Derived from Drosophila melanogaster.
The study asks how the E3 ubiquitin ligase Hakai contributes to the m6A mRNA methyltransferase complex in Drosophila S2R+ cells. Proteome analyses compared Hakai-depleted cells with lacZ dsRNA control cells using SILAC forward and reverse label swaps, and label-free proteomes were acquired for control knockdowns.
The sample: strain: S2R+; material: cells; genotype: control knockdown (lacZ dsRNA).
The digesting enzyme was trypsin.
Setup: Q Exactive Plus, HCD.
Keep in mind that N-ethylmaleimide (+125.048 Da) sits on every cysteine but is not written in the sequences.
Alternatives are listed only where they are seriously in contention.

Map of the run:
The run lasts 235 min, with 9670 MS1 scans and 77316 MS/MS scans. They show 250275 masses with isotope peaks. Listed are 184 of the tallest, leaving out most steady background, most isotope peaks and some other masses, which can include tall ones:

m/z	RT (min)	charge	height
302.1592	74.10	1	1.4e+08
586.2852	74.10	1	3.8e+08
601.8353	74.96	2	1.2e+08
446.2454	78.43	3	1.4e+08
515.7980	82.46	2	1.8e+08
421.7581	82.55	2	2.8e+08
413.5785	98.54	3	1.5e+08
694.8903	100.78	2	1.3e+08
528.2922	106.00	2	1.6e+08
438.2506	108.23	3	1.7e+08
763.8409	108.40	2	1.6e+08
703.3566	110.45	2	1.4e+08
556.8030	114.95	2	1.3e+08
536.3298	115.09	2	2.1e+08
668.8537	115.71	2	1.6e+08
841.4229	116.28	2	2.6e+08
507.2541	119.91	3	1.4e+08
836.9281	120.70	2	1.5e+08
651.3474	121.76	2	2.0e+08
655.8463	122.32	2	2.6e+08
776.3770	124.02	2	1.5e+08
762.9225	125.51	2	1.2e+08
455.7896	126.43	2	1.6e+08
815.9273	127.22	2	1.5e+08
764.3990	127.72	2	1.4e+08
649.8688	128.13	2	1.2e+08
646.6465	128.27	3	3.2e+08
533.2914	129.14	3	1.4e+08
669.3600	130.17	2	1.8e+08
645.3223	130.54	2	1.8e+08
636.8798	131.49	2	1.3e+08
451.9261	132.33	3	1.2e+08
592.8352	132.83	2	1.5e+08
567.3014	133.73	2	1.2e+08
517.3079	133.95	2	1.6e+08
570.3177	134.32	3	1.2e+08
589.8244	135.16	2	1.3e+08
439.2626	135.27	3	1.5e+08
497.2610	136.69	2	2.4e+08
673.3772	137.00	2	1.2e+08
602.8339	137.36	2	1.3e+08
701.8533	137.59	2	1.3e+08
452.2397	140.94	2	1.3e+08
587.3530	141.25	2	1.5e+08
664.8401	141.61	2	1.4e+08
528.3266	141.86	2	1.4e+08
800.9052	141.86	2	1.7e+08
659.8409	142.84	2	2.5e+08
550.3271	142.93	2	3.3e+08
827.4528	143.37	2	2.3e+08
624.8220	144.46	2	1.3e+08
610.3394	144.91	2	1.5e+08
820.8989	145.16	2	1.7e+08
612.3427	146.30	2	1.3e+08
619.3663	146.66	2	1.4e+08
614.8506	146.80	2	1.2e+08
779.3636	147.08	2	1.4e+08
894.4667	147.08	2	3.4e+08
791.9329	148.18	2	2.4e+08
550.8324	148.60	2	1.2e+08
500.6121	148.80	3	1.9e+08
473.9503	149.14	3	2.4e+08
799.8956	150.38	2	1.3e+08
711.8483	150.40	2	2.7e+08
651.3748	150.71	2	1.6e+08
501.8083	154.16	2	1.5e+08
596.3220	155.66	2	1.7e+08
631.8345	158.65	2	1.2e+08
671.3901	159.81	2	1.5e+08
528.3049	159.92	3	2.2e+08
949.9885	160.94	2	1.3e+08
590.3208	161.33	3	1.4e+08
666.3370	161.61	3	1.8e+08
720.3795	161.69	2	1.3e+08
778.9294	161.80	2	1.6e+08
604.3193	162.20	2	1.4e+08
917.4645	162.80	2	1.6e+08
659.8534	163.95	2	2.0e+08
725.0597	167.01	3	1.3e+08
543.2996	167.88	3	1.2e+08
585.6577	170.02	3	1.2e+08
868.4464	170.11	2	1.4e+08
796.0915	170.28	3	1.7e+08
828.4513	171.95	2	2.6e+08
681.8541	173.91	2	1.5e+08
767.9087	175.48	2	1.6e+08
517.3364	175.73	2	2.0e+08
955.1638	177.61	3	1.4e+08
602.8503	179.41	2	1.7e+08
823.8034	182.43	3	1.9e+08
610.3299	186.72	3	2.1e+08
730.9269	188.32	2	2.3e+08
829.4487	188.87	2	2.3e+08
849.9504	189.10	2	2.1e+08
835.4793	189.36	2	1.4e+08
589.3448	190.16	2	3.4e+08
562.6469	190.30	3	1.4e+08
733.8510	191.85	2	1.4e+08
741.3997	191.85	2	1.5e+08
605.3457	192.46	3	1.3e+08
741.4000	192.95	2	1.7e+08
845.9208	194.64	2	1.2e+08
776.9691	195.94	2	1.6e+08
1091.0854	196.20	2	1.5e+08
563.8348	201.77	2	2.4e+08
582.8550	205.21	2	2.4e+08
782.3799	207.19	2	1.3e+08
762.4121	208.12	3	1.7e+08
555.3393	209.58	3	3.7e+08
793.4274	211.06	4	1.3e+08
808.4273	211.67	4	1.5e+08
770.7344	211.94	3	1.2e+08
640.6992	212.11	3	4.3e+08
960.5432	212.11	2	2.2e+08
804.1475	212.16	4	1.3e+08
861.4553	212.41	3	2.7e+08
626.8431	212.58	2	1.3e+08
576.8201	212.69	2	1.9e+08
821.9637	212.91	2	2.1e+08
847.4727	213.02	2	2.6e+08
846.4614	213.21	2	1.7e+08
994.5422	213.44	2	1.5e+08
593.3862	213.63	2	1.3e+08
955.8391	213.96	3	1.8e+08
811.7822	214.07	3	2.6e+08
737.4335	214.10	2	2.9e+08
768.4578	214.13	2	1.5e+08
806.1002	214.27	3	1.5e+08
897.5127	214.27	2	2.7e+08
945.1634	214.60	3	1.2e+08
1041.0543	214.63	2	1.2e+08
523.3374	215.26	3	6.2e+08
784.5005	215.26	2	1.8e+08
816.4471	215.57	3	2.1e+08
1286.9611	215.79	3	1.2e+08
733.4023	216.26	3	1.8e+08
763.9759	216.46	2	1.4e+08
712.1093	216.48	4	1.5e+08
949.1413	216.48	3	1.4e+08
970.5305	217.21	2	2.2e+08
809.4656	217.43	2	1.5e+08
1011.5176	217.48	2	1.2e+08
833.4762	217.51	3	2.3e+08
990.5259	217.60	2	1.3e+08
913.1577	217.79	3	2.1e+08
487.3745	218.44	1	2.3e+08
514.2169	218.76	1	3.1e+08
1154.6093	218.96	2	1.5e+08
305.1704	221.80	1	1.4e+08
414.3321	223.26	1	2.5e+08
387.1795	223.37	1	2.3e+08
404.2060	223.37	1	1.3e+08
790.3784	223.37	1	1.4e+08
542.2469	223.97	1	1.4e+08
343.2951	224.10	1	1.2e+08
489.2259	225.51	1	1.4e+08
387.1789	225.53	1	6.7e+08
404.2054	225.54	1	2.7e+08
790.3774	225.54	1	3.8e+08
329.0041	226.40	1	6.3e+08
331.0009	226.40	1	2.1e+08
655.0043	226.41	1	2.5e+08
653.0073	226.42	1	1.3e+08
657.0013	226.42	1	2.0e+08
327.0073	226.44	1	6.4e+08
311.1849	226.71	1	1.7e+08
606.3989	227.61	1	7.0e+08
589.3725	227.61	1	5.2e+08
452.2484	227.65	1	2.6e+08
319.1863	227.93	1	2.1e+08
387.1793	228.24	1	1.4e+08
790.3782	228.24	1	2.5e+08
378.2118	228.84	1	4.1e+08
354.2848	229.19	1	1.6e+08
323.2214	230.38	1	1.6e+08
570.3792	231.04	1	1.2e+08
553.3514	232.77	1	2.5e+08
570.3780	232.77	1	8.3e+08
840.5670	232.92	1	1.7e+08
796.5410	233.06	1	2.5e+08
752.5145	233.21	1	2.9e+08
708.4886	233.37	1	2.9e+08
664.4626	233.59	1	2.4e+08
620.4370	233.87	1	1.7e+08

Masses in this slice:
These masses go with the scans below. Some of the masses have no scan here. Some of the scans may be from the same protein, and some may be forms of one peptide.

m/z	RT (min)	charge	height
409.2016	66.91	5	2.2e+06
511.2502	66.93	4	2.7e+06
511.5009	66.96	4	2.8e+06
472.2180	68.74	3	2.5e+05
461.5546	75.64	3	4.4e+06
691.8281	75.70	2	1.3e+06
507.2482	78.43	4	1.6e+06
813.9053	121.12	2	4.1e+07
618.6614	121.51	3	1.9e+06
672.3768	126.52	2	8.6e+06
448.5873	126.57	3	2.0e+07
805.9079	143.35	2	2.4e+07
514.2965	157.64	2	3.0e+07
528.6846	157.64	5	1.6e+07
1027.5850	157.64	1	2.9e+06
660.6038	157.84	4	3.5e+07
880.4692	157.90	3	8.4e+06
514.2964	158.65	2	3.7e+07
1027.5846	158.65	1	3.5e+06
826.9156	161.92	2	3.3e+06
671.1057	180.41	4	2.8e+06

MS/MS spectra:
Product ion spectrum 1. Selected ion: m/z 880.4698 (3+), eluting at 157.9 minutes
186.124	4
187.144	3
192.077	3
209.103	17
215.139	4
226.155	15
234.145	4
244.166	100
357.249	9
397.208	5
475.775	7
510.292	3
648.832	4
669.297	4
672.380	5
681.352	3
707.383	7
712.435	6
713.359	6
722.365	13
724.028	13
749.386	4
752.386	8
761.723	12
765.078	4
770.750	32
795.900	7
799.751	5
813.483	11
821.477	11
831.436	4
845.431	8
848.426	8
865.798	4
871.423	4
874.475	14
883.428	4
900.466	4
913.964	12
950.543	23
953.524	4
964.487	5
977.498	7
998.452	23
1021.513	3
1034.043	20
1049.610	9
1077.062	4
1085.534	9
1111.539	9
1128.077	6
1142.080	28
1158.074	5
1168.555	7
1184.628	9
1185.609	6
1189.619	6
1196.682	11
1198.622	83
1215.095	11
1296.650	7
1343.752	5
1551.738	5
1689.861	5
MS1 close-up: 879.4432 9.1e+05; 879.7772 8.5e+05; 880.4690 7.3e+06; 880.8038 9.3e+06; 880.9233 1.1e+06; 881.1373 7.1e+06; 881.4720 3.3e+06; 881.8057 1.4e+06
Potential peptides:
1. ITDPNRGEDIGKFFVHTNQLLPK [99%]
Peak labels:
- 186.12: internal GK
- 187.14: a2
- 215.14: b2
- 226.16: y2-18
- 244.17: y2
- 357.25: y3
- 475.78: y8^2
- 648.83: b12^2
- 669.30: internal PNRGED
- 672.38: y11^2
- 712.44: y6
- 713.36: b13-18^2
- 722.37: b13^2
- 770.75: y20^3
- 795.90: b14^2
- 813.48: y7
- 821.48: y14^2
- 845.43: b15^2
- 874.48: parent-18^3
- 883.43: b8
- 913.96: b16^2
- 950.54: y8
- 964.49: b17^2
- 998.45: b9
- 1021.51: b18^2
- 1049.61: y9
- 1085.53: b19^2
- 1111.54: b10
- 1142.08: b20^2
- 1168.56: b11
- 1189.62: b21-18^2
- 1196.68: y10
- 1198.62: b21^2
- 1296.65: b12
- 1343.75: y11
- 1689.86: b15

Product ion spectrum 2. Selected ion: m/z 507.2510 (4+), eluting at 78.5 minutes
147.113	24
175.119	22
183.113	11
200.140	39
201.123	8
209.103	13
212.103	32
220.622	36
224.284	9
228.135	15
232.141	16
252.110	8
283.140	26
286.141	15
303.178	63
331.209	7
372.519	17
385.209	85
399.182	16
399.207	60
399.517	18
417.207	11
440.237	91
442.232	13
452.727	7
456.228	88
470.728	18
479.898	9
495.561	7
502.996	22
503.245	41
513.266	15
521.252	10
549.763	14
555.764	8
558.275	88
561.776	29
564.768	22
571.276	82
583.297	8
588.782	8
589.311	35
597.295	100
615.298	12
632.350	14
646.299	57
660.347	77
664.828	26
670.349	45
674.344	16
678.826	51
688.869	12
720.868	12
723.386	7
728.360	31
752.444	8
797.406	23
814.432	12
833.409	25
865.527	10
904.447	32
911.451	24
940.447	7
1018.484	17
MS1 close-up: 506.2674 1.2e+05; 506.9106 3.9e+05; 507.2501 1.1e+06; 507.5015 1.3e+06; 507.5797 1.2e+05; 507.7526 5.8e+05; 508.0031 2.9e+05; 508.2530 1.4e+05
Potential peptides:
1. FRGVEAHNPNAYVMHAGR [99%]
Peak labels:
- 175.12: y1
- 209.10: internal AH
- 212.10: internal NP
- 220.62: y4^2
- 232.14: y2
- 252.11: internal HN
- 283.14: internal PNA
- 286.14: y5^2
- 303.18: y3
- 372.52: y10^3
- 399.21: b7^2
- 417.21: y7^2
- 440.24: y4
- 452.73: y8^2
- 456.23: b8^2
- 479.90: y13^3
- 503.00: parent-17^4
- 503.25: parent-17^4 iso1
- 549.76: y10-17^2
- 558.28: y10^2
- 561.78: b10^2
- 571.28: y5
- 588.78: b11-17^2
- 589.31: b5
- 597.30: b11^2
- 615.30: y11^2
- 632.35: a6
- 660.35: b6
- 670.35: y6
- 678.83: b12^2
- 728.36: b13^2
- 797.41: b7
- 833.41: y7
- 904.45: y8
- 911.45: b8
- 1018.48: y9

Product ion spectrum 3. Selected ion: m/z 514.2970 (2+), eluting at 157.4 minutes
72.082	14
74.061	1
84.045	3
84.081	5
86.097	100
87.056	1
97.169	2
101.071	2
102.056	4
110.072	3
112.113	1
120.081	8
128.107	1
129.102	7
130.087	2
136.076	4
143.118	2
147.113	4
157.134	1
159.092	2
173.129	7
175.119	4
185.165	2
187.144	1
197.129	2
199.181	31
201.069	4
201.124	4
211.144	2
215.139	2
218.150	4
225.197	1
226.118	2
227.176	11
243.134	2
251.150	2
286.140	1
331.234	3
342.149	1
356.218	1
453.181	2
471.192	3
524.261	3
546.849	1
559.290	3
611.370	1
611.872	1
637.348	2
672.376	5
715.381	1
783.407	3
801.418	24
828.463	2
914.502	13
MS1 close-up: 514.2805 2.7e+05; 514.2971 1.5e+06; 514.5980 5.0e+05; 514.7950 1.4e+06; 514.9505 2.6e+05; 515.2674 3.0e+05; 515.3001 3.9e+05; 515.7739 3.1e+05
Potential peptides:
1. ILELCIAK [99%]
Peak labels:
- 84.05: immonium E-18
- 84.08: immonium K-17
- 86.10: immonium L/I
- 102.06: immonium E
- 129.10: y1-18
- 130.09: y1-17
- 147.11: y1
- 199.18: a2
- 201.12: y2-17
- 215.14: internal LE-28
- 218.15: y2
- 227.18: b2
- 243.13: internal LE
- 331.23: y3
- 342.15: internal LC
- 356.22: b3
- 453.18: internal ELC-18
- 471.19: internal ELC
- 559.29: y4
- 672.38: y5
- 783.41: y6-18
- 801.42: y6
- 914.50: y7

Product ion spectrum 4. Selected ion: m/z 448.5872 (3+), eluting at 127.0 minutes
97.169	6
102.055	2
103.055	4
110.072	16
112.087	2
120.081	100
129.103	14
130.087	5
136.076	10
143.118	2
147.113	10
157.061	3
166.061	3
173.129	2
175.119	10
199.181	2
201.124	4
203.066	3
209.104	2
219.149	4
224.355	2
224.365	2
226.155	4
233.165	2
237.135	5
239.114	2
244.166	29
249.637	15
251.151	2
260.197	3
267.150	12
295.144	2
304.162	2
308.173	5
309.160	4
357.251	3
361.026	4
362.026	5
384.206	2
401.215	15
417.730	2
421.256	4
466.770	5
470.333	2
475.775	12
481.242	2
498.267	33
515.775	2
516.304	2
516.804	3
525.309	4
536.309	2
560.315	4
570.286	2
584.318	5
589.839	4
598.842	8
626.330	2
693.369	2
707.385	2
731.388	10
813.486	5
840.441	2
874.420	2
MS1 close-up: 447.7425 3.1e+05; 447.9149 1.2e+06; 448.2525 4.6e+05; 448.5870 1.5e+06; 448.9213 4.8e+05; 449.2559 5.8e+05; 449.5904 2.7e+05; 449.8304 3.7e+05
Against scan 1, the neutral mass is about 1295.65 Da lighter. The peaks in common include scan 1's y2, y3, y7 and y8^2.
Potential peptides:
1. FFVHTNQLLPK [99%]
Peak labels:
- 110.07: immonium H
- 120.08: immonium F
- 129.10: y1-18
- 130.09: y1-17
- 147.11: y1
- 226.16: y2-18
- 237.14: internal VH
- 239.11: internal HT
- 244.17: y2
- 267.15: a2
- 295.14: b2
- 357.25: y3
- 384.21: internal FVH
- 466.77: y8-18^2
- 470.33: y4
- 475.78: y8^2
- 516.30: y9-18^2
- 525.31: y9^2
- 589.84: y10-18^2
- 598.84: y10^2
- 813.49: y7
- 874.42: b7

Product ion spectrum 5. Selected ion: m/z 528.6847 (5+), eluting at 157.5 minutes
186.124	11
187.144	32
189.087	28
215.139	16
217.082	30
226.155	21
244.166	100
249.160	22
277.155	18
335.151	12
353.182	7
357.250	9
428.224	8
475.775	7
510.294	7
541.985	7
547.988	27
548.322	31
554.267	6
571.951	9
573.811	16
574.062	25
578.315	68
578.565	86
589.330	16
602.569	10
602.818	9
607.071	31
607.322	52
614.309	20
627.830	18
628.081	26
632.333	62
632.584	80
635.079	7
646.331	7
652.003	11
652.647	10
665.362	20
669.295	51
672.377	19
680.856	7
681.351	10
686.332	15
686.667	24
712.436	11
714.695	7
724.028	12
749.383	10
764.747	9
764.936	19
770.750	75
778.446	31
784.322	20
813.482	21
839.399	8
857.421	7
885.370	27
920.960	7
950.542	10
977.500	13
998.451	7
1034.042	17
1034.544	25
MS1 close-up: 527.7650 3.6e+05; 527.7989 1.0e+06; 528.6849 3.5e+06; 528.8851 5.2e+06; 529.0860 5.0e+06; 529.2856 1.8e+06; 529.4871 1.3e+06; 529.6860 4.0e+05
The same neutral mass as scan 1, in a different charge state and at about the same time. The peaks in common include scan 1's y2, y3, y6, y7, y8, y8^2, y11^2 and y20^3.
Potential peptides:
1. ITDPNRGEDIGKFFVHTNQLLPK [99%]
Peak labels:
- 187.14: a2
- 215.14: b2
- 226.16: y2-18
- 244.17: y2
- 357.25: y3
- 475.78: y8^2
- 510.29: y13^3
- 547.99: y14^3
- 548.32: y14^3 iso1
- 554.27: internal PNRGE
- 669.30: internal PNRGED
- 672.38: y11^2
- 712.44: y6
- 724.03: b19^3
- 764.94: y13^2
- 770.75: y20^3
- 813.48: y7
- 950.54: y8
- 998.45: b9

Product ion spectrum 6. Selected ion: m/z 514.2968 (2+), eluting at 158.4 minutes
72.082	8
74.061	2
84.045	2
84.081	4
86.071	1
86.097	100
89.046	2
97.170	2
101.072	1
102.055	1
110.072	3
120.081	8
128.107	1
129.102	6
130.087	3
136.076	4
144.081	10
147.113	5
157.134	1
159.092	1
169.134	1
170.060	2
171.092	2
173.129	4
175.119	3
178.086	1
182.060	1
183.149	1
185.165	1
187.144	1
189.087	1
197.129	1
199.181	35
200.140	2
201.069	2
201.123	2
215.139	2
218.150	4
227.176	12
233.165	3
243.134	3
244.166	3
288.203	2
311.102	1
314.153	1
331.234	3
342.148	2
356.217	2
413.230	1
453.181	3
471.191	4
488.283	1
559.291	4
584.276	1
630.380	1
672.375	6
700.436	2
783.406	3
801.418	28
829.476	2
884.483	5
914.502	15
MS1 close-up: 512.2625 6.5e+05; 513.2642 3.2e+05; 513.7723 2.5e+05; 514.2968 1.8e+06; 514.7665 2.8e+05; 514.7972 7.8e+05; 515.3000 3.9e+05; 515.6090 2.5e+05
The same precursor as scan 3. The peaks in common include scan 3's b3, y1, y2, y3, y4, y5, y6 and y7.
Potential peptides:
1. ILELCIAK [99%]
Peak labels:
- 84.05: immonium E-18
- 84.08: immonium K-17
- 86.10: immonium L/I
- 102.06: immonium E
- 129.10: y1-18
- 130.09: y1-17
- 147.11: y1
- 199.18: a2
- 200.14: y2-18
- 201.12: y2-17
- 215.14: internal LE-28
- 218.15: y2
- 227.18: b2
- 243.13: internal LE
- 314.15: internal LC-28
- 331.23: y3
- 342.15: internal LC
- 356.22: b3
- 453.18: internal ELC-18
- 471.19: internal ELC
- 559.29: y4
- 584.28: internal LELC
- 672.38: y5
- 783.41: y6-18
- 801.42: y6
- 914.50: y7

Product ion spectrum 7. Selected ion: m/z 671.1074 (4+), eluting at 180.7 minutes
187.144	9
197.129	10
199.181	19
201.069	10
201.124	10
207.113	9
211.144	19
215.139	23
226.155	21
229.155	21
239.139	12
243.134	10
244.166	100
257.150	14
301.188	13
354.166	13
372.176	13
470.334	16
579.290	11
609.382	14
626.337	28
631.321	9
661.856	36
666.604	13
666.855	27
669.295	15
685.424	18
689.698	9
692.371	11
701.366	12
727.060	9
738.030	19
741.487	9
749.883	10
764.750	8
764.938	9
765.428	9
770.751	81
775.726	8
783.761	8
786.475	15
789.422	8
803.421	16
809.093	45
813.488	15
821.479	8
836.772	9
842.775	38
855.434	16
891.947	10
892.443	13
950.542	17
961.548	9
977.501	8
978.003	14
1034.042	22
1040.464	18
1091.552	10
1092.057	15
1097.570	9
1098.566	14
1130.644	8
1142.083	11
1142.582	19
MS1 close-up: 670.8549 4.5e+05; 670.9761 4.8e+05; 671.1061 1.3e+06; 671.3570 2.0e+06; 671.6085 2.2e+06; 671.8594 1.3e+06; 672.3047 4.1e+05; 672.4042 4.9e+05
Potential peptides:
1. [+42.0106]-ITDPNRGEDIGKFFVHTNQLLPK [35%]
Peak labels:
- 211.14: internal LP
- 226.16: y2-18
- 229.16: a2
- 239.14: b2-18
- 244.17: y2
- 257.15: b2
- 354.17: b3-18
- 372.18: b3
- 470.33: y4
- 666.60: parent-18^4
- 666.86: parent-17^4
- 669.30: internal PNRGED
- 738.03: b19^3
- 764.94: y13^2
- 770.75: y20^3
- 775.73: b20^3
- 809.09: y21^3
- 813.49: y7
- 821.48: y14^2
- 842.78: y22^3
- 950.54: y8
- 1040.46: b9

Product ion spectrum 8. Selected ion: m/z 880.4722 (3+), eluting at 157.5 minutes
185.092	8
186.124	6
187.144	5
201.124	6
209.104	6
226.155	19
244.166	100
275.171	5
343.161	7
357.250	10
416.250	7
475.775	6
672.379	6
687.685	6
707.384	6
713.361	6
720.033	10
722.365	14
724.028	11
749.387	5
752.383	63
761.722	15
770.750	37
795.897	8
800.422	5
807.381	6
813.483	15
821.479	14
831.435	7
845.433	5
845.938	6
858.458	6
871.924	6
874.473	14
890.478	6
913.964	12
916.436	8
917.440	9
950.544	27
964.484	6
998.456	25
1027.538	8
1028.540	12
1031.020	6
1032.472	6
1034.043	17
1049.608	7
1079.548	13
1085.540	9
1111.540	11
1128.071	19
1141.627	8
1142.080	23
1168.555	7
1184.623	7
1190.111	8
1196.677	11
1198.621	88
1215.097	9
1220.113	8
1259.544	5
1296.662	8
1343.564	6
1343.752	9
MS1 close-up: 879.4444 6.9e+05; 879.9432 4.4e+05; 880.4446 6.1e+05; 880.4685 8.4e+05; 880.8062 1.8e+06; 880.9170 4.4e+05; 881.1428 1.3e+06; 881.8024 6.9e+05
Same precursor as scan 1 and at about the same time. Recurring here: that scan's y8, y8^2, y9, y10, y11, y11^2, y14^2 and y20^3.
Potential peptides:
1. ITDPNRGEDIGKFFVHTNQLLPK [99%]
Peak labels:
- 186.12: internal GK
- 187.14: a2
- 226.16: y2-18
- 244.17: y2
- 357.25: y3
- 475.78: y8^2
- 672.38: y11^2
- 713.36: b13-18^2
- 722.37: b13^2
- 770.75: y20^3
- 795.90: b14^2
- 813.48: y7
- 821.48: y14^2
- 845.43: b15^2
- 845.94: b15^2 iso1
- 874.47: parent-18^3
- 913.96: b16^2
- 950.54: y8
- 964.48: b17^2
- 998.46: b9
- 1049.61: y9
- 1085.54: b19^2
- 1111.54: b10
- 1142.08: b20^2
- 1168.56: b11
- 1190.11: b21-17^2
- 1196.68: y10
- 1198.62: b21^2
- 1296.66: b12
- 1343.75: y11

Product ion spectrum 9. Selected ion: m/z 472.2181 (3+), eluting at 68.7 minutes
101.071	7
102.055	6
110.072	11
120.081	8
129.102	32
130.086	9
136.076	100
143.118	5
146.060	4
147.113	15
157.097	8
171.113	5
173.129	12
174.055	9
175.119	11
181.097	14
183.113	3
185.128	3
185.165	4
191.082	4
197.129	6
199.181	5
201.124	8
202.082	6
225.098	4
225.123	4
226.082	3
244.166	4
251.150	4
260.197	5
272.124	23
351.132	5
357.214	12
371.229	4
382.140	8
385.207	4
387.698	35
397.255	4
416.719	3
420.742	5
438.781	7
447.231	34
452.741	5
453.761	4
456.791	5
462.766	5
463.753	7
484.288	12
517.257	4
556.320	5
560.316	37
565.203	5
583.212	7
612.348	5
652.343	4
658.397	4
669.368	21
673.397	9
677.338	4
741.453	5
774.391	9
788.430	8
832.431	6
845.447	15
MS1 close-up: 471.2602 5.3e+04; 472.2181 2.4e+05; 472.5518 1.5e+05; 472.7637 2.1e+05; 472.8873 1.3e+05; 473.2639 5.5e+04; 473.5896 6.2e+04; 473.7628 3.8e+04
Potential peptides:
1. YW[+31.9898]SNYGQSHLK [90%]
Peak labels:
- 101.07: immonium Q
- 110.07: immonium H
- 129.10: y1-18
- 130.09: y1-17
- 136.08: immonium Y
- 147.11: y1
- 260.20: y2
- 382.14: b2
- 397.26: y3
- 416.72: y7^2
- 484.29: y4
- 517.26: y9^2
- 565.20: b4-18
- 583.21: b4
- 612.35: y5
- 652.34: y6-17
- 669.37: y6
- 832.43: y7

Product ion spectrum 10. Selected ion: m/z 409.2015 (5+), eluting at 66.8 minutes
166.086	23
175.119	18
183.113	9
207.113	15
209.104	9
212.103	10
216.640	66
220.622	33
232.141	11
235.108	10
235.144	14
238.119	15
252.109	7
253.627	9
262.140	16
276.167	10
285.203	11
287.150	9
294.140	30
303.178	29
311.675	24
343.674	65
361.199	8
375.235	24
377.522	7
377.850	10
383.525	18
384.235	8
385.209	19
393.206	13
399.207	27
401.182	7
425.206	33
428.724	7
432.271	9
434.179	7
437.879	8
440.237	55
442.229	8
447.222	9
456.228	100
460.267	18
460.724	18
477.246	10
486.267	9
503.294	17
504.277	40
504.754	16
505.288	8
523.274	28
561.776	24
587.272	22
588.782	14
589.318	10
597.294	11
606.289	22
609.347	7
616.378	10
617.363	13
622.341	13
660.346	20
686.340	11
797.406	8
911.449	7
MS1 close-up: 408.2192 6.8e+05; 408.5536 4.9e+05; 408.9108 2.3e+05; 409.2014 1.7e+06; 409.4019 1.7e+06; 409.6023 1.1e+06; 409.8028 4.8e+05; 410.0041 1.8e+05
Relative to scan 2, this peptide measures about 16.00 Da heavier. Recurring here: that scan's b8^2, b10^2, b11^2, y1, y2, y3, y4 and y4^2. Moved by the same mass, divided by the ion's charge: scan 2's y5 to 587.27, y5^2 to 294.14, y6 to 686.34, y7^2 to 425.21, y8^2 to 460.72.
Potential peptides:
1. FRGVEAHNPNAYVM[+15.9949]HAGR [99%]
Peak labels:
- 175.12: y1
- 207.11: internal AY-28
- 209.10: internal AH
- 212.10: internal NP
- 220.62: y4^2
- 232.14: y2
- 235.11: internal AY
- 252.11: internal HN
- 262.14: y5-64^2
- 287.15: b2-17
- 294.14: y5^2
- 303.18: y3
- 311.68: y6-64^2
- 343.67: y6^2
- 361.20: b3
- 377.85: y10^3
- 393.21: y7-64^2
- 399.21: b7^2
- 425.21: y7^2
- 428.72: y8-64^2
- 432.27: a4
- 440.24: y4
- 447.22: b8-18^2
- 456.23: b8^2
- 460.27: b4
- 460.72: y8^2
- 504.75: b9^2
- 523.27: y5-64
- 561.78: b10^2
- 587.27: y5
- 588.78: b11-17^2
- 597.29: b11^2
- 622.34: y6-64
- 660.35: b6
- 686.34: y6
- 797.41: b7
- 911.45: b8
Probably co-isolated: KANYEIEVTR, charge 3, m/z 408.22; its peaks: y2 276.17, y3 375.24, b4 477.25, y4 504.28, b5 606.29, y5 617.36

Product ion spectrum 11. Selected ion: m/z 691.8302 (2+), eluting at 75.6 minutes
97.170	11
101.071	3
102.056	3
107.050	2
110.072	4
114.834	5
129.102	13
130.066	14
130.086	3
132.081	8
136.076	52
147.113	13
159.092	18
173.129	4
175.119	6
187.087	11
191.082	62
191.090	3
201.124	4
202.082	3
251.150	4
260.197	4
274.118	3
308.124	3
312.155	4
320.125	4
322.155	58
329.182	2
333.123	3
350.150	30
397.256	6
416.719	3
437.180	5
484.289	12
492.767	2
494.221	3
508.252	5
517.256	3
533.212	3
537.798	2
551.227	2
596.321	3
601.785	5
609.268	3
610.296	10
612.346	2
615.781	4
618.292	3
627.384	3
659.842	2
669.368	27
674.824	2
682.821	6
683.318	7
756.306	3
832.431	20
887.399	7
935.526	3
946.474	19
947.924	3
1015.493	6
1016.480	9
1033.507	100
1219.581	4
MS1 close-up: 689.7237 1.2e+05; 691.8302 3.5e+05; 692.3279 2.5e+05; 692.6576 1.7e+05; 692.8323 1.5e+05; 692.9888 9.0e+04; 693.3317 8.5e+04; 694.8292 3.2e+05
Relative to scan 9, the neutral mass is about 31.99 Da lighter. Shared peaks include that scan's y2, y3, y4, y5, y6, y7, y7^2 and y9^2. Moved by the same mass: scan 9's b2 to 350.15, b4 to 551.23.
Potential peptides:
1. YWSNYGQSHLK [99%]
Peak labels:
- 101.07: immonium Q
- 110.07: immonium H
- 129.10: y1-18
- 130.09: y1-17
- 136.08: immonium Y
- 147.11: y1
- 159.09: immonium W
- 202.08: internal SN
- 251.15: internal HL
- 260.20: y2
- 274.12: internal WS
- 322.16: a2
- 350.15: b2
- 397.26: y3
- 416.72: y7^2
- 437.18: b3
- 484.29: y4
- 508.25: y9-18^2
- 517.26: y9^2
- 533.21: b4-18
- 551.23: b4
- 601.79: y10-17^2
- 610.30: y10^2
- 612.35: y5
- 669.37: y6
- 682.82: parent-18^2
- 683.32: parent-17^2
- 832.43: y7
- 946.47: y8
- 1015.49: y9-18
- 1016.48: y9-17
- 1033.51: y9
- 1219.58: y10

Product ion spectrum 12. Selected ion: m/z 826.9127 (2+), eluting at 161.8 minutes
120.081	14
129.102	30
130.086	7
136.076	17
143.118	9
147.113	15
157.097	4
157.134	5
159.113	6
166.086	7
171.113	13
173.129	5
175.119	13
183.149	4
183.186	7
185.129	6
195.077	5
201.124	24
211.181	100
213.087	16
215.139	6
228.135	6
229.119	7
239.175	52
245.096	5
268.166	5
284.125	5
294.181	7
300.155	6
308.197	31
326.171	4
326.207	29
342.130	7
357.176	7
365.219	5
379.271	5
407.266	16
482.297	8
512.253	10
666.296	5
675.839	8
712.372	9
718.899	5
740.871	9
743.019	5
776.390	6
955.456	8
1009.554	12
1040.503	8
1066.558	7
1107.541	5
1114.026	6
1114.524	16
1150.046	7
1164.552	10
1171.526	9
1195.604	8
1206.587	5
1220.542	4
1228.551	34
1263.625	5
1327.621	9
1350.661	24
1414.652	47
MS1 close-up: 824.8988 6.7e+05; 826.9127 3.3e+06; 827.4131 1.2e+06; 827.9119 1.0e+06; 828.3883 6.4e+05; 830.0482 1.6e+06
Potential peptides:
1. [+26.0157]-IVSVGSENESIM[+15.9949]AFK [75%]
Peak labels:
- 120.08: immonium F
- 129.10: y1-18
- 130.09: y1-17
- 147.11: y1
- 157.10: internal VG
- 173.13: internal SI-28
- 201.12: internal SI
- 211.18: a2
- 239.18: b2
- 294.18: y2
- 308.20: b3-18
- 326.21: b3
- 365.22: y3
- 407.27: b4-18
- 482.30: b5
- 512.25: y4
- 712.37: y6
- 955.46: y8
- 1164.55: y11-64
- 1171.53: y10
- 1228.55: y11
- 1263.63: y12-64
- 1327.62: y12
- 1350.66: y13-64
- 1414.65: y13

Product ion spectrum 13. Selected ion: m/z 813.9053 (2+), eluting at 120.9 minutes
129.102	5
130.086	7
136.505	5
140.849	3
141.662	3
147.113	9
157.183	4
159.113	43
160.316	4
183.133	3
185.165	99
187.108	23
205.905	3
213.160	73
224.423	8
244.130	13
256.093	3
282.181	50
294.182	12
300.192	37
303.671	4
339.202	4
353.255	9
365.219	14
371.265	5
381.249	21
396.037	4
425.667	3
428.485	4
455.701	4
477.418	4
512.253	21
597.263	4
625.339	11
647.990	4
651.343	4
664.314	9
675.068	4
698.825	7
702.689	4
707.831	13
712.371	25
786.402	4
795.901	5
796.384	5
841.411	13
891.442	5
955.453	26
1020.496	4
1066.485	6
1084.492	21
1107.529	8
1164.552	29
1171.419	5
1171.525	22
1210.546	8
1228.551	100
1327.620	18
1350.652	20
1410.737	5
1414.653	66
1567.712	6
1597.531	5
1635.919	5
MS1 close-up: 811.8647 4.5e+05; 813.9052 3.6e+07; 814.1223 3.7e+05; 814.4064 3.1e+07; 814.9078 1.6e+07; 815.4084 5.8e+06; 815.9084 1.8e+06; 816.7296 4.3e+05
Potential peptides:
1. IVSVGSENESIM[+15.9949]AFK [99%]
Peak labels:
- 129.10: y1-18
- 130.09: y1-17
- 147.11: y1
- 159.11: internal VS-28
- 185.17: a2
- 187.11: internal VS
- 213.16: b2
- 244.13: internal SVG
- 282.18: b3-18
- 294.18: y2
- 300.19: b3
- 365.22: y3
- 381.25: b4-18
- 512.25: y4
- 625.34: y5
- 664.31: y12^2
- 698.83: y13-18^2
- 707.83: y13^2
- 712.37: y6
- 786.40: b8
- 841.41: y7
- 955.45: y8
- 1020.50: y9-64
- 1066.49: y9-18
- 1084.49: y9
- 1107.53: y10-64
- 1164.55: y11-64
- 1171.53: y10
- 1210.55: y11-18
- 1228.55: y11
- 1327.62: y12
- 1350.65: y13-64
- 1414.65: y13

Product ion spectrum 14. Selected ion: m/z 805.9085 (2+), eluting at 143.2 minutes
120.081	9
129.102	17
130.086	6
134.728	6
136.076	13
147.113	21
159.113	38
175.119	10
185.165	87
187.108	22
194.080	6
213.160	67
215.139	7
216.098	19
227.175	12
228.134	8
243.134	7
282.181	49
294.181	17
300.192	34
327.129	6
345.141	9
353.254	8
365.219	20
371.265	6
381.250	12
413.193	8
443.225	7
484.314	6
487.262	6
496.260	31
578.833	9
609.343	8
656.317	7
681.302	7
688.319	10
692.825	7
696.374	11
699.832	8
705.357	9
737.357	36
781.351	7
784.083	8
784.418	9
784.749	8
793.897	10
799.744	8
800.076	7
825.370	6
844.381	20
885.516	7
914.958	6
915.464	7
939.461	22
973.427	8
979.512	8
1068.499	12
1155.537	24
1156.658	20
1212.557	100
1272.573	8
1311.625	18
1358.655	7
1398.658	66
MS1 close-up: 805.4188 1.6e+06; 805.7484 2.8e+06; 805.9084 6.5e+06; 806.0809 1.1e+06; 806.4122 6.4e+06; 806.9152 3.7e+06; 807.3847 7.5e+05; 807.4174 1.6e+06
Compared with scan 13, the neutral mass is about 15.99 Da lighter. The peaks in common include scan 13's b2, b3, y1, y2 and y3. Shifted by that mass: that scan's y4 to 496.26, y5 to 609.34, y6 to 696.37, y8 to 939.46, y9 to 1068.50.
Potential peptides:
1. IVSVGSENESIMAFK [99%]
Peak labels:
- 120.08: immonium F
- 129.10: y1-18
- 130.09: y1-17
- 147.11: y1
- 159.11: internal VS-28
- 185.17: a2
- 187.11: internal VS
- 213.16: b2
- 282.18: b3-18
- 294.18: y2
- 300.19: b3
- 365.22: y3
- 381.25: b4-18
- 496.26: y4
- 609.34: y5
- 656.32: y12^2
- 696.37: y6
- 699.83: y13^2
- 939.46: y8
- 1068.50: y9
- 1155.54: y10
- 1212.56: y11
- 1311.63: y12
- 1398.66: y13

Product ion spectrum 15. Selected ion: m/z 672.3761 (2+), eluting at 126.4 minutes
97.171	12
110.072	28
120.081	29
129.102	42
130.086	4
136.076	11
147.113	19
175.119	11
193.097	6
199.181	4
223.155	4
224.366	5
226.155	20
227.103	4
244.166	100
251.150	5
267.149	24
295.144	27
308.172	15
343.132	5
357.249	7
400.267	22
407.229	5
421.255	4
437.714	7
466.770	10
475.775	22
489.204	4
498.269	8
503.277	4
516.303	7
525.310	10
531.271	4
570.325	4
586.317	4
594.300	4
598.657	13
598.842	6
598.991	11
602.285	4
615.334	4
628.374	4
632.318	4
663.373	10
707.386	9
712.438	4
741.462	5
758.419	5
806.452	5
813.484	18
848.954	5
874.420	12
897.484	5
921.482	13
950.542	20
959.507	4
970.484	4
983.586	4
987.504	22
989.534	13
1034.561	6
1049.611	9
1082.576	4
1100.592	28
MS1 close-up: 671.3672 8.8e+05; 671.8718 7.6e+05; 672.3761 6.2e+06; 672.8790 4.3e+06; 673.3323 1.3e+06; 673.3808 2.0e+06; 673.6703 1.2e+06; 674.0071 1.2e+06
Same neutral mass as scan 4, in a different charge state. Shared peaks include scan 4's b7, y1, y2, y3, y7, y8^2, y9^2 and y10^2.
Potential peptides:
1. FFVHTNQLLPK [99%]
Peak labels:
- 110.07: immonium H
- 120.08: immonium F
- 129.10: y1-18
- 130.09: y1-17
- 147.11: y1
- 226.16: y2-18
- 244.17: y2
- 267.15: a2
- 295.14: b2
- 357.25: y3
- 437.71: b7^2
- 466.77: y8-18^2
- 475.78: y8^2
- 503.28: a4
- 516.30: y9-18^2
- 525.31: y9^2
- 531.27: b4
- 598.84: y10^2
- 632.32: b5
- 663.37: parent-18^2
- 712.44: y6
- 813.48: y7
- 874.42: b7
- 950.54: y8
- 959.51: a8
- 970.48: b8-17
- 987.50: b8
- 1049.61: y9
- 1082.58: b9-18
- 1100.59: b9

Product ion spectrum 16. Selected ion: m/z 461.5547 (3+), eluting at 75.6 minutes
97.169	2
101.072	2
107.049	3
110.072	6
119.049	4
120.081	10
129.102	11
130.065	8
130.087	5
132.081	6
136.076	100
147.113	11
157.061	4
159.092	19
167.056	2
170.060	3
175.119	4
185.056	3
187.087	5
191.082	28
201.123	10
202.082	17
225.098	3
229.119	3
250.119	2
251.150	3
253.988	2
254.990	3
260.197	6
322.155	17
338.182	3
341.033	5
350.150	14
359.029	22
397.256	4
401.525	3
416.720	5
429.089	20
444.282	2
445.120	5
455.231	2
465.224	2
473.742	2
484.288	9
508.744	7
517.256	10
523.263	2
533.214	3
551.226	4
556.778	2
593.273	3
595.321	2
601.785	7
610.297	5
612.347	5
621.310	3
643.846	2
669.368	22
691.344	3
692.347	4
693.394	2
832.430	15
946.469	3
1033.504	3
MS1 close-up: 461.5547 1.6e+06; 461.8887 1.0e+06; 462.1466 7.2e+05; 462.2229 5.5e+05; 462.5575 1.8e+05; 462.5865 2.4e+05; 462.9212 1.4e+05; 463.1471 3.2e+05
The same neutral mass as scan 11, at another charge and at about the same time. The peaks in common include that scan's y5, y6, y7, y7^2, y8, y9, y9^2 and y10^2.
Potential peptides:
1. YWSNYGQSHLK [99%]
Peak labels:
- 101.07: immonium Q
- 110.07: immonium H
- 129.10: y1-18
- 130.09: y1-17
- 136.08: immonium Y
- 147.11: y1
- 159.09: immonium W
- 202.08: internal SN
- 225.10: internal SH
- 251.15: internal HL
- 260.20: y2
- 322.16: a2
- 338.18: internal SHL
- 350.15: b2
- 397.26: y3
- 416.72: y7^2
- 465.22: y8-17^2
- 473.74: y8^2
- 484.29: y4
- 508.74: y9-17^2
- 517.26: y9^2
- 533.21: b4-18
- 551.23: b4
- 595.32: y5-17
- 601.79: y10-17^2
- 610.30: y10^2
- 612.35: y5
- 669.37: y6
- 832.43: y7
- 946.47: y8
- 1033.50: y9

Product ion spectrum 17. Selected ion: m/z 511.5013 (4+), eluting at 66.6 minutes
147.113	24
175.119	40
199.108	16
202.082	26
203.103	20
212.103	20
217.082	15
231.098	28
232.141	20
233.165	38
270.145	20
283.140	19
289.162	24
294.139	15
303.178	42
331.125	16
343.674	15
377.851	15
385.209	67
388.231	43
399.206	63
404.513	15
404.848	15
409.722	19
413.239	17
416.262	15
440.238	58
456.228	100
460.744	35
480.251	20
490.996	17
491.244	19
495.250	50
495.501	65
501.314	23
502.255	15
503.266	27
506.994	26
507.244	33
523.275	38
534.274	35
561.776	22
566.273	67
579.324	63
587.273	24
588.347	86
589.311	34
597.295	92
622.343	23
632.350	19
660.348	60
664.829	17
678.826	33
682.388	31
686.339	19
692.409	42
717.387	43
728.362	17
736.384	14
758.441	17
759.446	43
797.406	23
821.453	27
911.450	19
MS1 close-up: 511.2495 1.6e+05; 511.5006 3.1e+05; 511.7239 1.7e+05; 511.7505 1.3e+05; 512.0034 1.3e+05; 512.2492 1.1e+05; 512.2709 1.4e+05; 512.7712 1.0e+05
Potential peptides:
1. FRGVEAHNPNAYVM[+15.9949]HAGR at M+1 [99%]
Peak labels:
- 175.12: y1
- 232.14: y2
- 283.14: internal PNA
- 294.14: y5^2
- 303.18: y3
- 343.67: y6^2
- 377.85: y10^3
- 399.21: b7^2
- 440.24: y4
- 456.23: b8^2
- 495.25: parent-64^4
- 495.50: parent-64^4 iso1
- 506.99: parent-17^4
- 507.24: parent-17^4 iso1
- 523.28: y5-64
- 534.27: y10-64^2
- 561.78: b10^2
- 566.27: y10^2
- 587.27: y5
- 589.31: b5
- 597.30: b11^2
- 622.34: y6-64
- 632.35: a6
- 660.35: b6
- 678.83: b12^2
- 686.34: y6
- 728.36: b13^2
- 797.41: b7
- 911.45: b8

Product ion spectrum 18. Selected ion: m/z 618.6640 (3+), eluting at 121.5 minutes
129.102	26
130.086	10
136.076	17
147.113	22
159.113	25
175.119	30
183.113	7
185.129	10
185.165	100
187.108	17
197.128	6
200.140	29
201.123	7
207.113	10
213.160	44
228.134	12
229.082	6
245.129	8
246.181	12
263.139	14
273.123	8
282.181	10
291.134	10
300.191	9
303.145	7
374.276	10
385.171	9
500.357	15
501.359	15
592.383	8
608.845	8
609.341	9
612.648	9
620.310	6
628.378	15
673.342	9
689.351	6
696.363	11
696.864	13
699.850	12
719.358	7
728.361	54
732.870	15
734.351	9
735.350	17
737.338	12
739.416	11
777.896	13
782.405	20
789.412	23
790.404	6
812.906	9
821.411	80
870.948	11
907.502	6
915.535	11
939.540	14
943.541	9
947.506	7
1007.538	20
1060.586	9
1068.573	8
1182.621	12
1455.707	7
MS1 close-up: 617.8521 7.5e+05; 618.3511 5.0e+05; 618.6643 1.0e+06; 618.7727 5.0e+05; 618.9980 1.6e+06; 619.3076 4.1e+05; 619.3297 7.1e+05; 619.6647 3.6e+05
Compared with scan 13, the neutral mass is about 227.17 Da heavier. Shared peaks include that scan's b2, b3 and y1. Shifted by that mass: scan 13's y3 to 592.38 (y5 here), y4 to 739.42 (y6 here), y6 to 939.54 (y8 here), y7 to 1068.57 (y9 here), y8 to 1182.62 (y10 here).
Potential peptides:
1. IVSVGSENESIM[+15.9949]AFKVK [90%]
Peak labels:
- 129.10: y1-18
- 130.09: y1-17
- 147.11: y1
- 159.11: internal VS-28
- 183.11: internal SI-18
- 185.17: a2
- 187.11: internal VS
- 201.12: internal SI
- 213.16: b2
- 246.18: y2
- 282.18: b3-18
- 300.19: b3
- 374.28: y3
- 592.38: y5
- 696.36: y13-64^2
- 696.86: y13-64^2 iso1
- 699.85: y12^2
- 719.36: y13-18^2
- 728.36: y13^2
- 739.42: y6
- 777.90: y14^2
- 789.41: y15-64^2
- 821.41: y15^2
- 870.95: y16^2
- 939.54: y8
- 1068.57: y9
- 1182.62: y10
- 1455.71: y13

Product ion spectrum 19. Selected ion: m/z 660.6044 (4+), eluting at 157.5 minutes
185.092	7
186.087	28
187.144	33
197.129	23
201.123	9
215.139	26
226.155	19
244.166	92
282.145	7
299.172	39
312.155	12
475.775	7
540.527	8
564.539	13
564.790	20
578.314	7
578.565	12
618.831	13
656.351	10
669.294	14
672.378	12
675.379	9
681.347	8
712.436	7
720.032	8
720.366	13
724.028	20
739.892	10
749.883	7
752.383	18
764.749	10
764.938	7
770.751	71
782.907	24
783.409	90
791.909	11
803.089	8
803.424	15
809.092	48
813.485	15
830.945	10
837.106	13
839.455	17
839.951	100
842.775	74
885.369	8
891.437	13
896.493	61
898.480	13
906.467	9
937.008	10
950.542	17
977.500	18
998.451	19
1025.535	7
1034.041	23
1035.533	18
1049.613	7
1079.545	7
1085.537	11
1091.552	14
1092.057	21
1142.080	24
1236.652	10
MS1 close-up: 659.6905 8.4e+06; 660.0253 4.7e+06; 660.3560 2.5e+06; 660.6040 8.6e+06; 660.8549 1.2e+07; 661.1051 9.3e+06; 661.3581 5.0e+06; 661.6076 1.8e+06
Same neutral mass as scan 1, at another charge and at about the same time. Recurring here: that scan's y2, y6, y7, y8, y8^2, y9, y11^2 and y20^3.
Potential peptides:
1. ITDPNRGEDIGKFFVHTNQLLPK [99%]
Peak labels:
- 187.14: a2
- 197.13: b2-18
- 215.14: b2
- 226.16: y2-18
- 244.17: y2
- 312.16: b3-18
- 475.78: y8^2
- 578.31: y20^4
- 578.57: y20^4 iso1
- 656.35: parent-17^4
- 669.29: internal PNRGED
- 672.38: y11^2
- 681.35: b18^3
- 712.44: y6
- 724.03: b19^3
- 764.94: y13^2
- 770.75: y20^3
- 809.09: y21^3
- 813.49: y7
- 842.78: y22^3
- 950.54: y8
- 998.45: b9
- 1049.61: y9
- 1085.54: b19^2
- 1142.08: b20^2

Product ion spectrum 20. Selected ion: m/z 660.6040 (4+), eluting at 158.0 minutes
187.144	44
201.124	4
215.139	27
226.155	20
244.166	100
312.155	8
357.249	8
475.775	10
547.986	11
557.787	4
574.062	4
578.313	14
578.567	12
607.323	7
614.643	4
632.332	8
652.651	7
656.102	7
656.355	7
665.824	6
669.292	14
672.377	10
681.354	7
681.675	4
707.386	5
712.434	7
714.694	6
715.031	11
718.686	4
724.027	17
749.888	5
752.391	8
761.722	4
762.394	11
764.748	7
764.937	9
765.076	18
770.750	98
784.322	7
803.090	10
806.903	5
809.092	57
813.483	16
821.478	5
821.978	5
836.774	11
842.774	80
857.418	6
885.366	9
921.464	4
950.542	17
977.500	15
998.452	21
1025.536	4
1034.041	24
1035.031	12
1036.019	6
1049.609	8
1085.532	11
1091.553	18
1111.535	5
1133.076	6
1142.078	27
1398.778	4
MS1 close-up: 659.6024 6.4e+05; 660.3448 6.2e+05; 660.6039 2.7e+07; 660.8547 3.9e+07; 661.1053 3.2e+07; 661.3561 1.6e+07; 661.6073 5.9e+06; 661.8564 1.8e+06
Same neutral mass as scan 5, at another charge and at about the same time. Recurring here: that scan's y6, y7, y8, y8^2, y11^2, y13^2, y14^3 and y20^3.
Potential peptides:
1. ITDPNRGEDIGKFFVHTNQLLPK [99%]
Peak labels:
- 187.14: a2
- 215.14: b2
- 226.16: y2-18
- 244.17: y2
- 312.16: b3-18
- 357.25: y3
- 475.78: y8^2
- 547.99: y14^3
- 578.31: y20^4
- 578.57: y20^4 iso1
- 632.33: y22^4
- 656.10: parent-18^4
- 656.36: parent-18^4 iso1
- 669.29: internal PNRGED
- 672.38: y11^2
- 712.43: y6
- 724.03: b19^3
- 761.72: b20^3
- 764.94: y13^2
- 770.75: y20^3
- 809.09: y21^3
- 813.48: y7
- 821.48: y14^2
- 821.98: y14^2 iso1
- 842.77: y22^3
- 950.54: y8
- 998.45: b9
- 1049.61: y9
- 1085.53: b19^2
- 1111.54: b10
- 1133.08: b20-18^2
- 1142.08: b20^2

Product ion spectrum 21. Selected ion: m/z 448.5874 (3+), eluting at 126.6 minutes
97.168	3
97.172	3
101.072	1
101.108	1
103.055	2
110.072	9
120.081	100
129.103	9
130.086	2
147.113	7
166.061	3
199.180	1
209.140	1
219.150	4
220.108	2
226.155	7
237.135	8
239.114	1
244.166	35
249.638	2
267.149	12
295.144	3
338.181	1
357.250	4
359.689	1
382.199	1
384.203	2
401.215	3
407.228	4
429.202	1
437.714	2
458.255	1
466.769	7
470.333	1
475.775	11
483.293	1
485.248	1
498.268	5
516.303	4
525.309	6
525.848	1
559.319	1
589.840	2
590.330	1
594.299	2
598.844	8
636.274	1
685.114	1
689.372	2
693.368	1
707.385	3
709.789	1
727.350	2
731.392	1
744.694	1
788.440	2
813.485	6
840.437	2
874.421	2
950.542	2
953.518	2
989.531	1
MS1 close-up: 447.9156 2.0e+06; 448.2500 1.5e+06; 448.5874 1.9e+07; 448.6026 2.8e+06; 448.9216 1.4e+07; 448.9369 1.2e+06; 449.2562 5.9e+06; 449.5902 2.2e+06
The same precursor as scan 4 and at about the same time. Shared peaks include scan 4's y1, y2, y3, y4, y7, y8^2, y9^2 and y10^2.
Potential peptides:
1. FFVHTNQLLPK [99%]
Peak labels:
- 101.07: immonium Q
- 101.11: immonium K
- 110.07: immonium H
- 120.08: immonium F
- 129.10: y1-18
- 130.09: y1-17
- 147.11: y1
- 209.14: internal VH-28
- 226.16: y2-18
- 237.14: internal VH
- 239.11: internal HT
- 244.17: y2
- 267.15: a2
- 295.14: b2
- 338.18: internal VHT
- 357.25: y3
- 384.20: internal FVH
- 429.20: b7-17^2
- 437.71: b7^2
- 466.77: y8-18^2
- 470.33: y4
- 475.78: y8^2
- 485.25: b8-18^2
- 516.30: y9-18^2
- 525.31: y9^2
- 589.84: y10-18^2
- 598.84: y10^2
- 813.49: y7
- 874.42: b7
- 950.54: y8

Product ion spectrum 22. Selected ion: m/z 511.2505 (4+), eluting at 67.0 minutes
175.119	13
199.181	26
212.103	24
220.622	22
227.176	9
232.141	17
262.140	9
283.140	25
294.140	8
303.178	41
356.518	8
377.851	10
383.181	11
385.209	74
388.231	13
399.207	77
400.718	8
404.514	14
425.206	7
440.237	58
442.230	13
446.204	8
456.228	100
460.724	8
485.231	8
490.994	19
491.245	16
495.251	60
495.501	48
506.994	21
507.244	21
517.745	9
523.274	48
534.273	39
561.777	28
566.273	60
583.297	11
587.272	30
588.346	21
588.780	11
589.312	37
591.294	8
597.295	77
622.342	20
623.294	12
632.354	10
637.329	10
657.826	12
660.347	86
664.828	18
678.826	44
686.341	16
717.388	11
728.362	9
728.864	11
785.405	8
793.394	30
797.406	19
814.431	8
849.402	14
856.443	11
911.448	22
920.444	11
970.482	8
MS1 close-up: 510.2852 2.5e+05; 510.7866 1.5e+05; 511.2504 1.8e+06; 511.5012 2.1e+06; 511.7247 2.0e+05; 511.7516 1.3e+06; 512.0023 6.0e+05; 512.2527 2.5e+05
The same neutral mass as scan 10, at another charge and at about the same time. Recurring here: that scan's y4, y4^2, y5, y5^2, y6, y7^2, y8^2 and y10^3.
Potential peptides:
1. FRGVEAHNPNAYVM[+15.9949]HAGR [99%]
Peak labels:
- 175.12: y1
- 212.10: internal NP
- 220.62: y4^2
- 232.14: y2
- 262.14: y5-64^2
- 283.14: internal PNA
- 294.14: y5^2
- 303.18: y3
- 377.85: y10^3
- 399.21: b7^2
- 425.21: y7^2
- 440.24: y4
- 446.20: internal PNAY
- 456.23: b8^2
- 460.72: y8^2
- 485.23: y13^3
- 495.25: parent-64^4
- 495.50: parent-64^4 iso1
- 506.99: parent-17^4
- 507.24: parent-17^4 iso1
- 517.75: y9^2
- 523.27: y5-64
- 534.27: y10-64^2
- 561.78: b10^2
- 566.27: y10^2
- 587.27: y5
- 588.78: b11-17^2
- 589.31: b5
- 591.29: y11-64^2
- 597.30: b11^2
- 622.34: y6-64
- 623.29: y11^2
- 632.35: a6
- 660.35: b6
- 678.83: b12^2
- 686.34: y6
- 728.36: b13^2
- 728.86: b13^2 iso1
- 785.41: y7-64
- 797.41: b7
- 849.40: y7
- 856.44: y8-64
- 911.45: b8
- 920.44: y8
- 970.48: y9-64

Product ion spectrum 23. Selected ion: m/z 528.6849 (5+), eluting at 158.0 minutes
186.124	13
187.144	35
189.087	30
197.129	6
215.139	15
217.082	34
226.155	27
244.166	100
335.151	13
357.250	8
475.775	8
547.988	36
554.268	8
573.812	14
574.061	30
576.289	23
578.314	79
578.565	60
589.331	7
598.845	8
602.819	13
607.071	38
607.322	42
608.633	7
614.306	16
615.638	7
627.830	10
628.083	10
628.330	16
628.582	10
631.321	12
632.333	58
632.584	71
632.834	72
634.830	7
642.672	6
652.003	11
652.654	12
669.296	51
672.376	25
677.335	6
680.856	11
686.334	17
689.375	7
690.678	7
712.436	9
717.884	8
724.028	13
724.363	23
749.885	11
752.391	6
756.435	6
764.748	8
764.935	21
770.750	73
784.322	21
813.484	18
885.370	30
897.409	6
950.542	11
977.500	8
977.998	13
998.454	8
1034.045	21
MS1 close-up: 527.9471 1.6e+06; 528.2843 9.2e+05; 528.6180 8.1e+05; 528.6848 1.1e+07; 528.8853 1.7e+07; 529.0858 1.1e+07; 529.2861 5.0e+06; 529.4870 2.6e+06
The same neutral mass as scan 19, at another charge and at about the same time. Shared peaks include that scan's y2, y6, y7, y8, y8^2, y11^2, y13^2 and y20^3.
Potential peptides:
1. ITDPNRGEDIGKFFVHTNQLLPK [99%]
Peak labels:
- 187.14: a2
- 197.13: b2-18
- 215.14: b2
- 226.16: y2-18
- 244.17: y2
- 357.25: y3
- 475.78: y8^2
- 547.99: y14^3
- 554.27: internal PNRGE
- 598.85: y10^2
- 669.30: internal PNRGED
- 672.38: y11^2
- 712.44: y6
- 724.03: b19^3
- 724.36: b19^3 iso1
- 764.94: y13^2
- 770.75: y20^3
- 813.48: y7
- 950.54: y8
- 998.45: b9

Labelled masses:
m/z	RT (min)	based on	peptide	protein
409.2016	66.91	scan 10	FRGVEAHNPNAYVM[+15.9949]HAGR	TppII
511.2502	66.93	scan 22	FRGVEAHNPNAYVM[+15.9949]HAGR	TppII
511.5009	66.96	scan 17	FRGVEAHNPNAYVM[+15.9949]HAGR at M+1	TppII
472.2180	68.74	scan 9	YW[+31.9898]SNYGQSHLK	TppII
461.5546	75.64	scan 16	YWSNYGQSHLK	TppII
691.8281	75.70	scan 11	YWSNYGQSHLK	TppII
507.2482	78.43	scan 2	FRGVEAHNPNAYVMHAGR	TppII
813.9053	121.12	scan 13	IVSVGSENESIM[+15.9949]AFK	TppII
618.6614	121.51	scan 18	IVSVGSENESIM[+15.9949]AFKVK	TppII
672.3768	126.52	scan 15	FFVHTNQLLPK	TppII
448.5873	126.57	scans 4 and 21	FFVHTNQLLPK	TppII
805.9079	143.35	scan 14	IVSVGSENESIMAFK	TppII
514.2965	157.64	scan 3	ILELCIAK	TppII
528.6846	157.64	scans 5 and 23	ITDPNRGEDIGKFFVHTNQLLPK	TppII
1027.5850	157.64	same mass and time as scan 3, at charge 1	ILELCIAK	TppII
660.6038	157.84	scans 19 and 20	ITDPNRGEDIGKFFVHTNQLLPK	TppII
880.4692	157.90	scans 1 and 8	ITDPNRGEDIGKFFVHTNQLLPK	TppII
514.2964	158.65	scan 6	ILELCIAK	TppII
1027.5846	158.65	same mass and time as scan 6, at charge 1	ILELCIAK	TppII
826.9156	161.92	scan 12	[+26.0157]-IVSVGSENESIM[+15.9949]AFK (uncertain)	TppII, if the peptide is right
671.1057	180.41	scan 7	[+42.0106]-ITDPNRGEDIGKFFVHTNQLLPK (only a guess)	TppII, if the peptide is right

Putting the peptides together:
- Scans 1, 2, 3, 4, 5, 6, 8, 9, 10, 11, 13, 14, 15, 16, 17, 18, 19, 20, 21, 22 and 23: 7 peptides of Tripeptidyl-peptidase 2 (TppII, Q9V6K1). These scans cover residues 790-812, 823-839, 843-861 and 866-883 of its 1441 residues. Scans 7 and 12 may belong here too.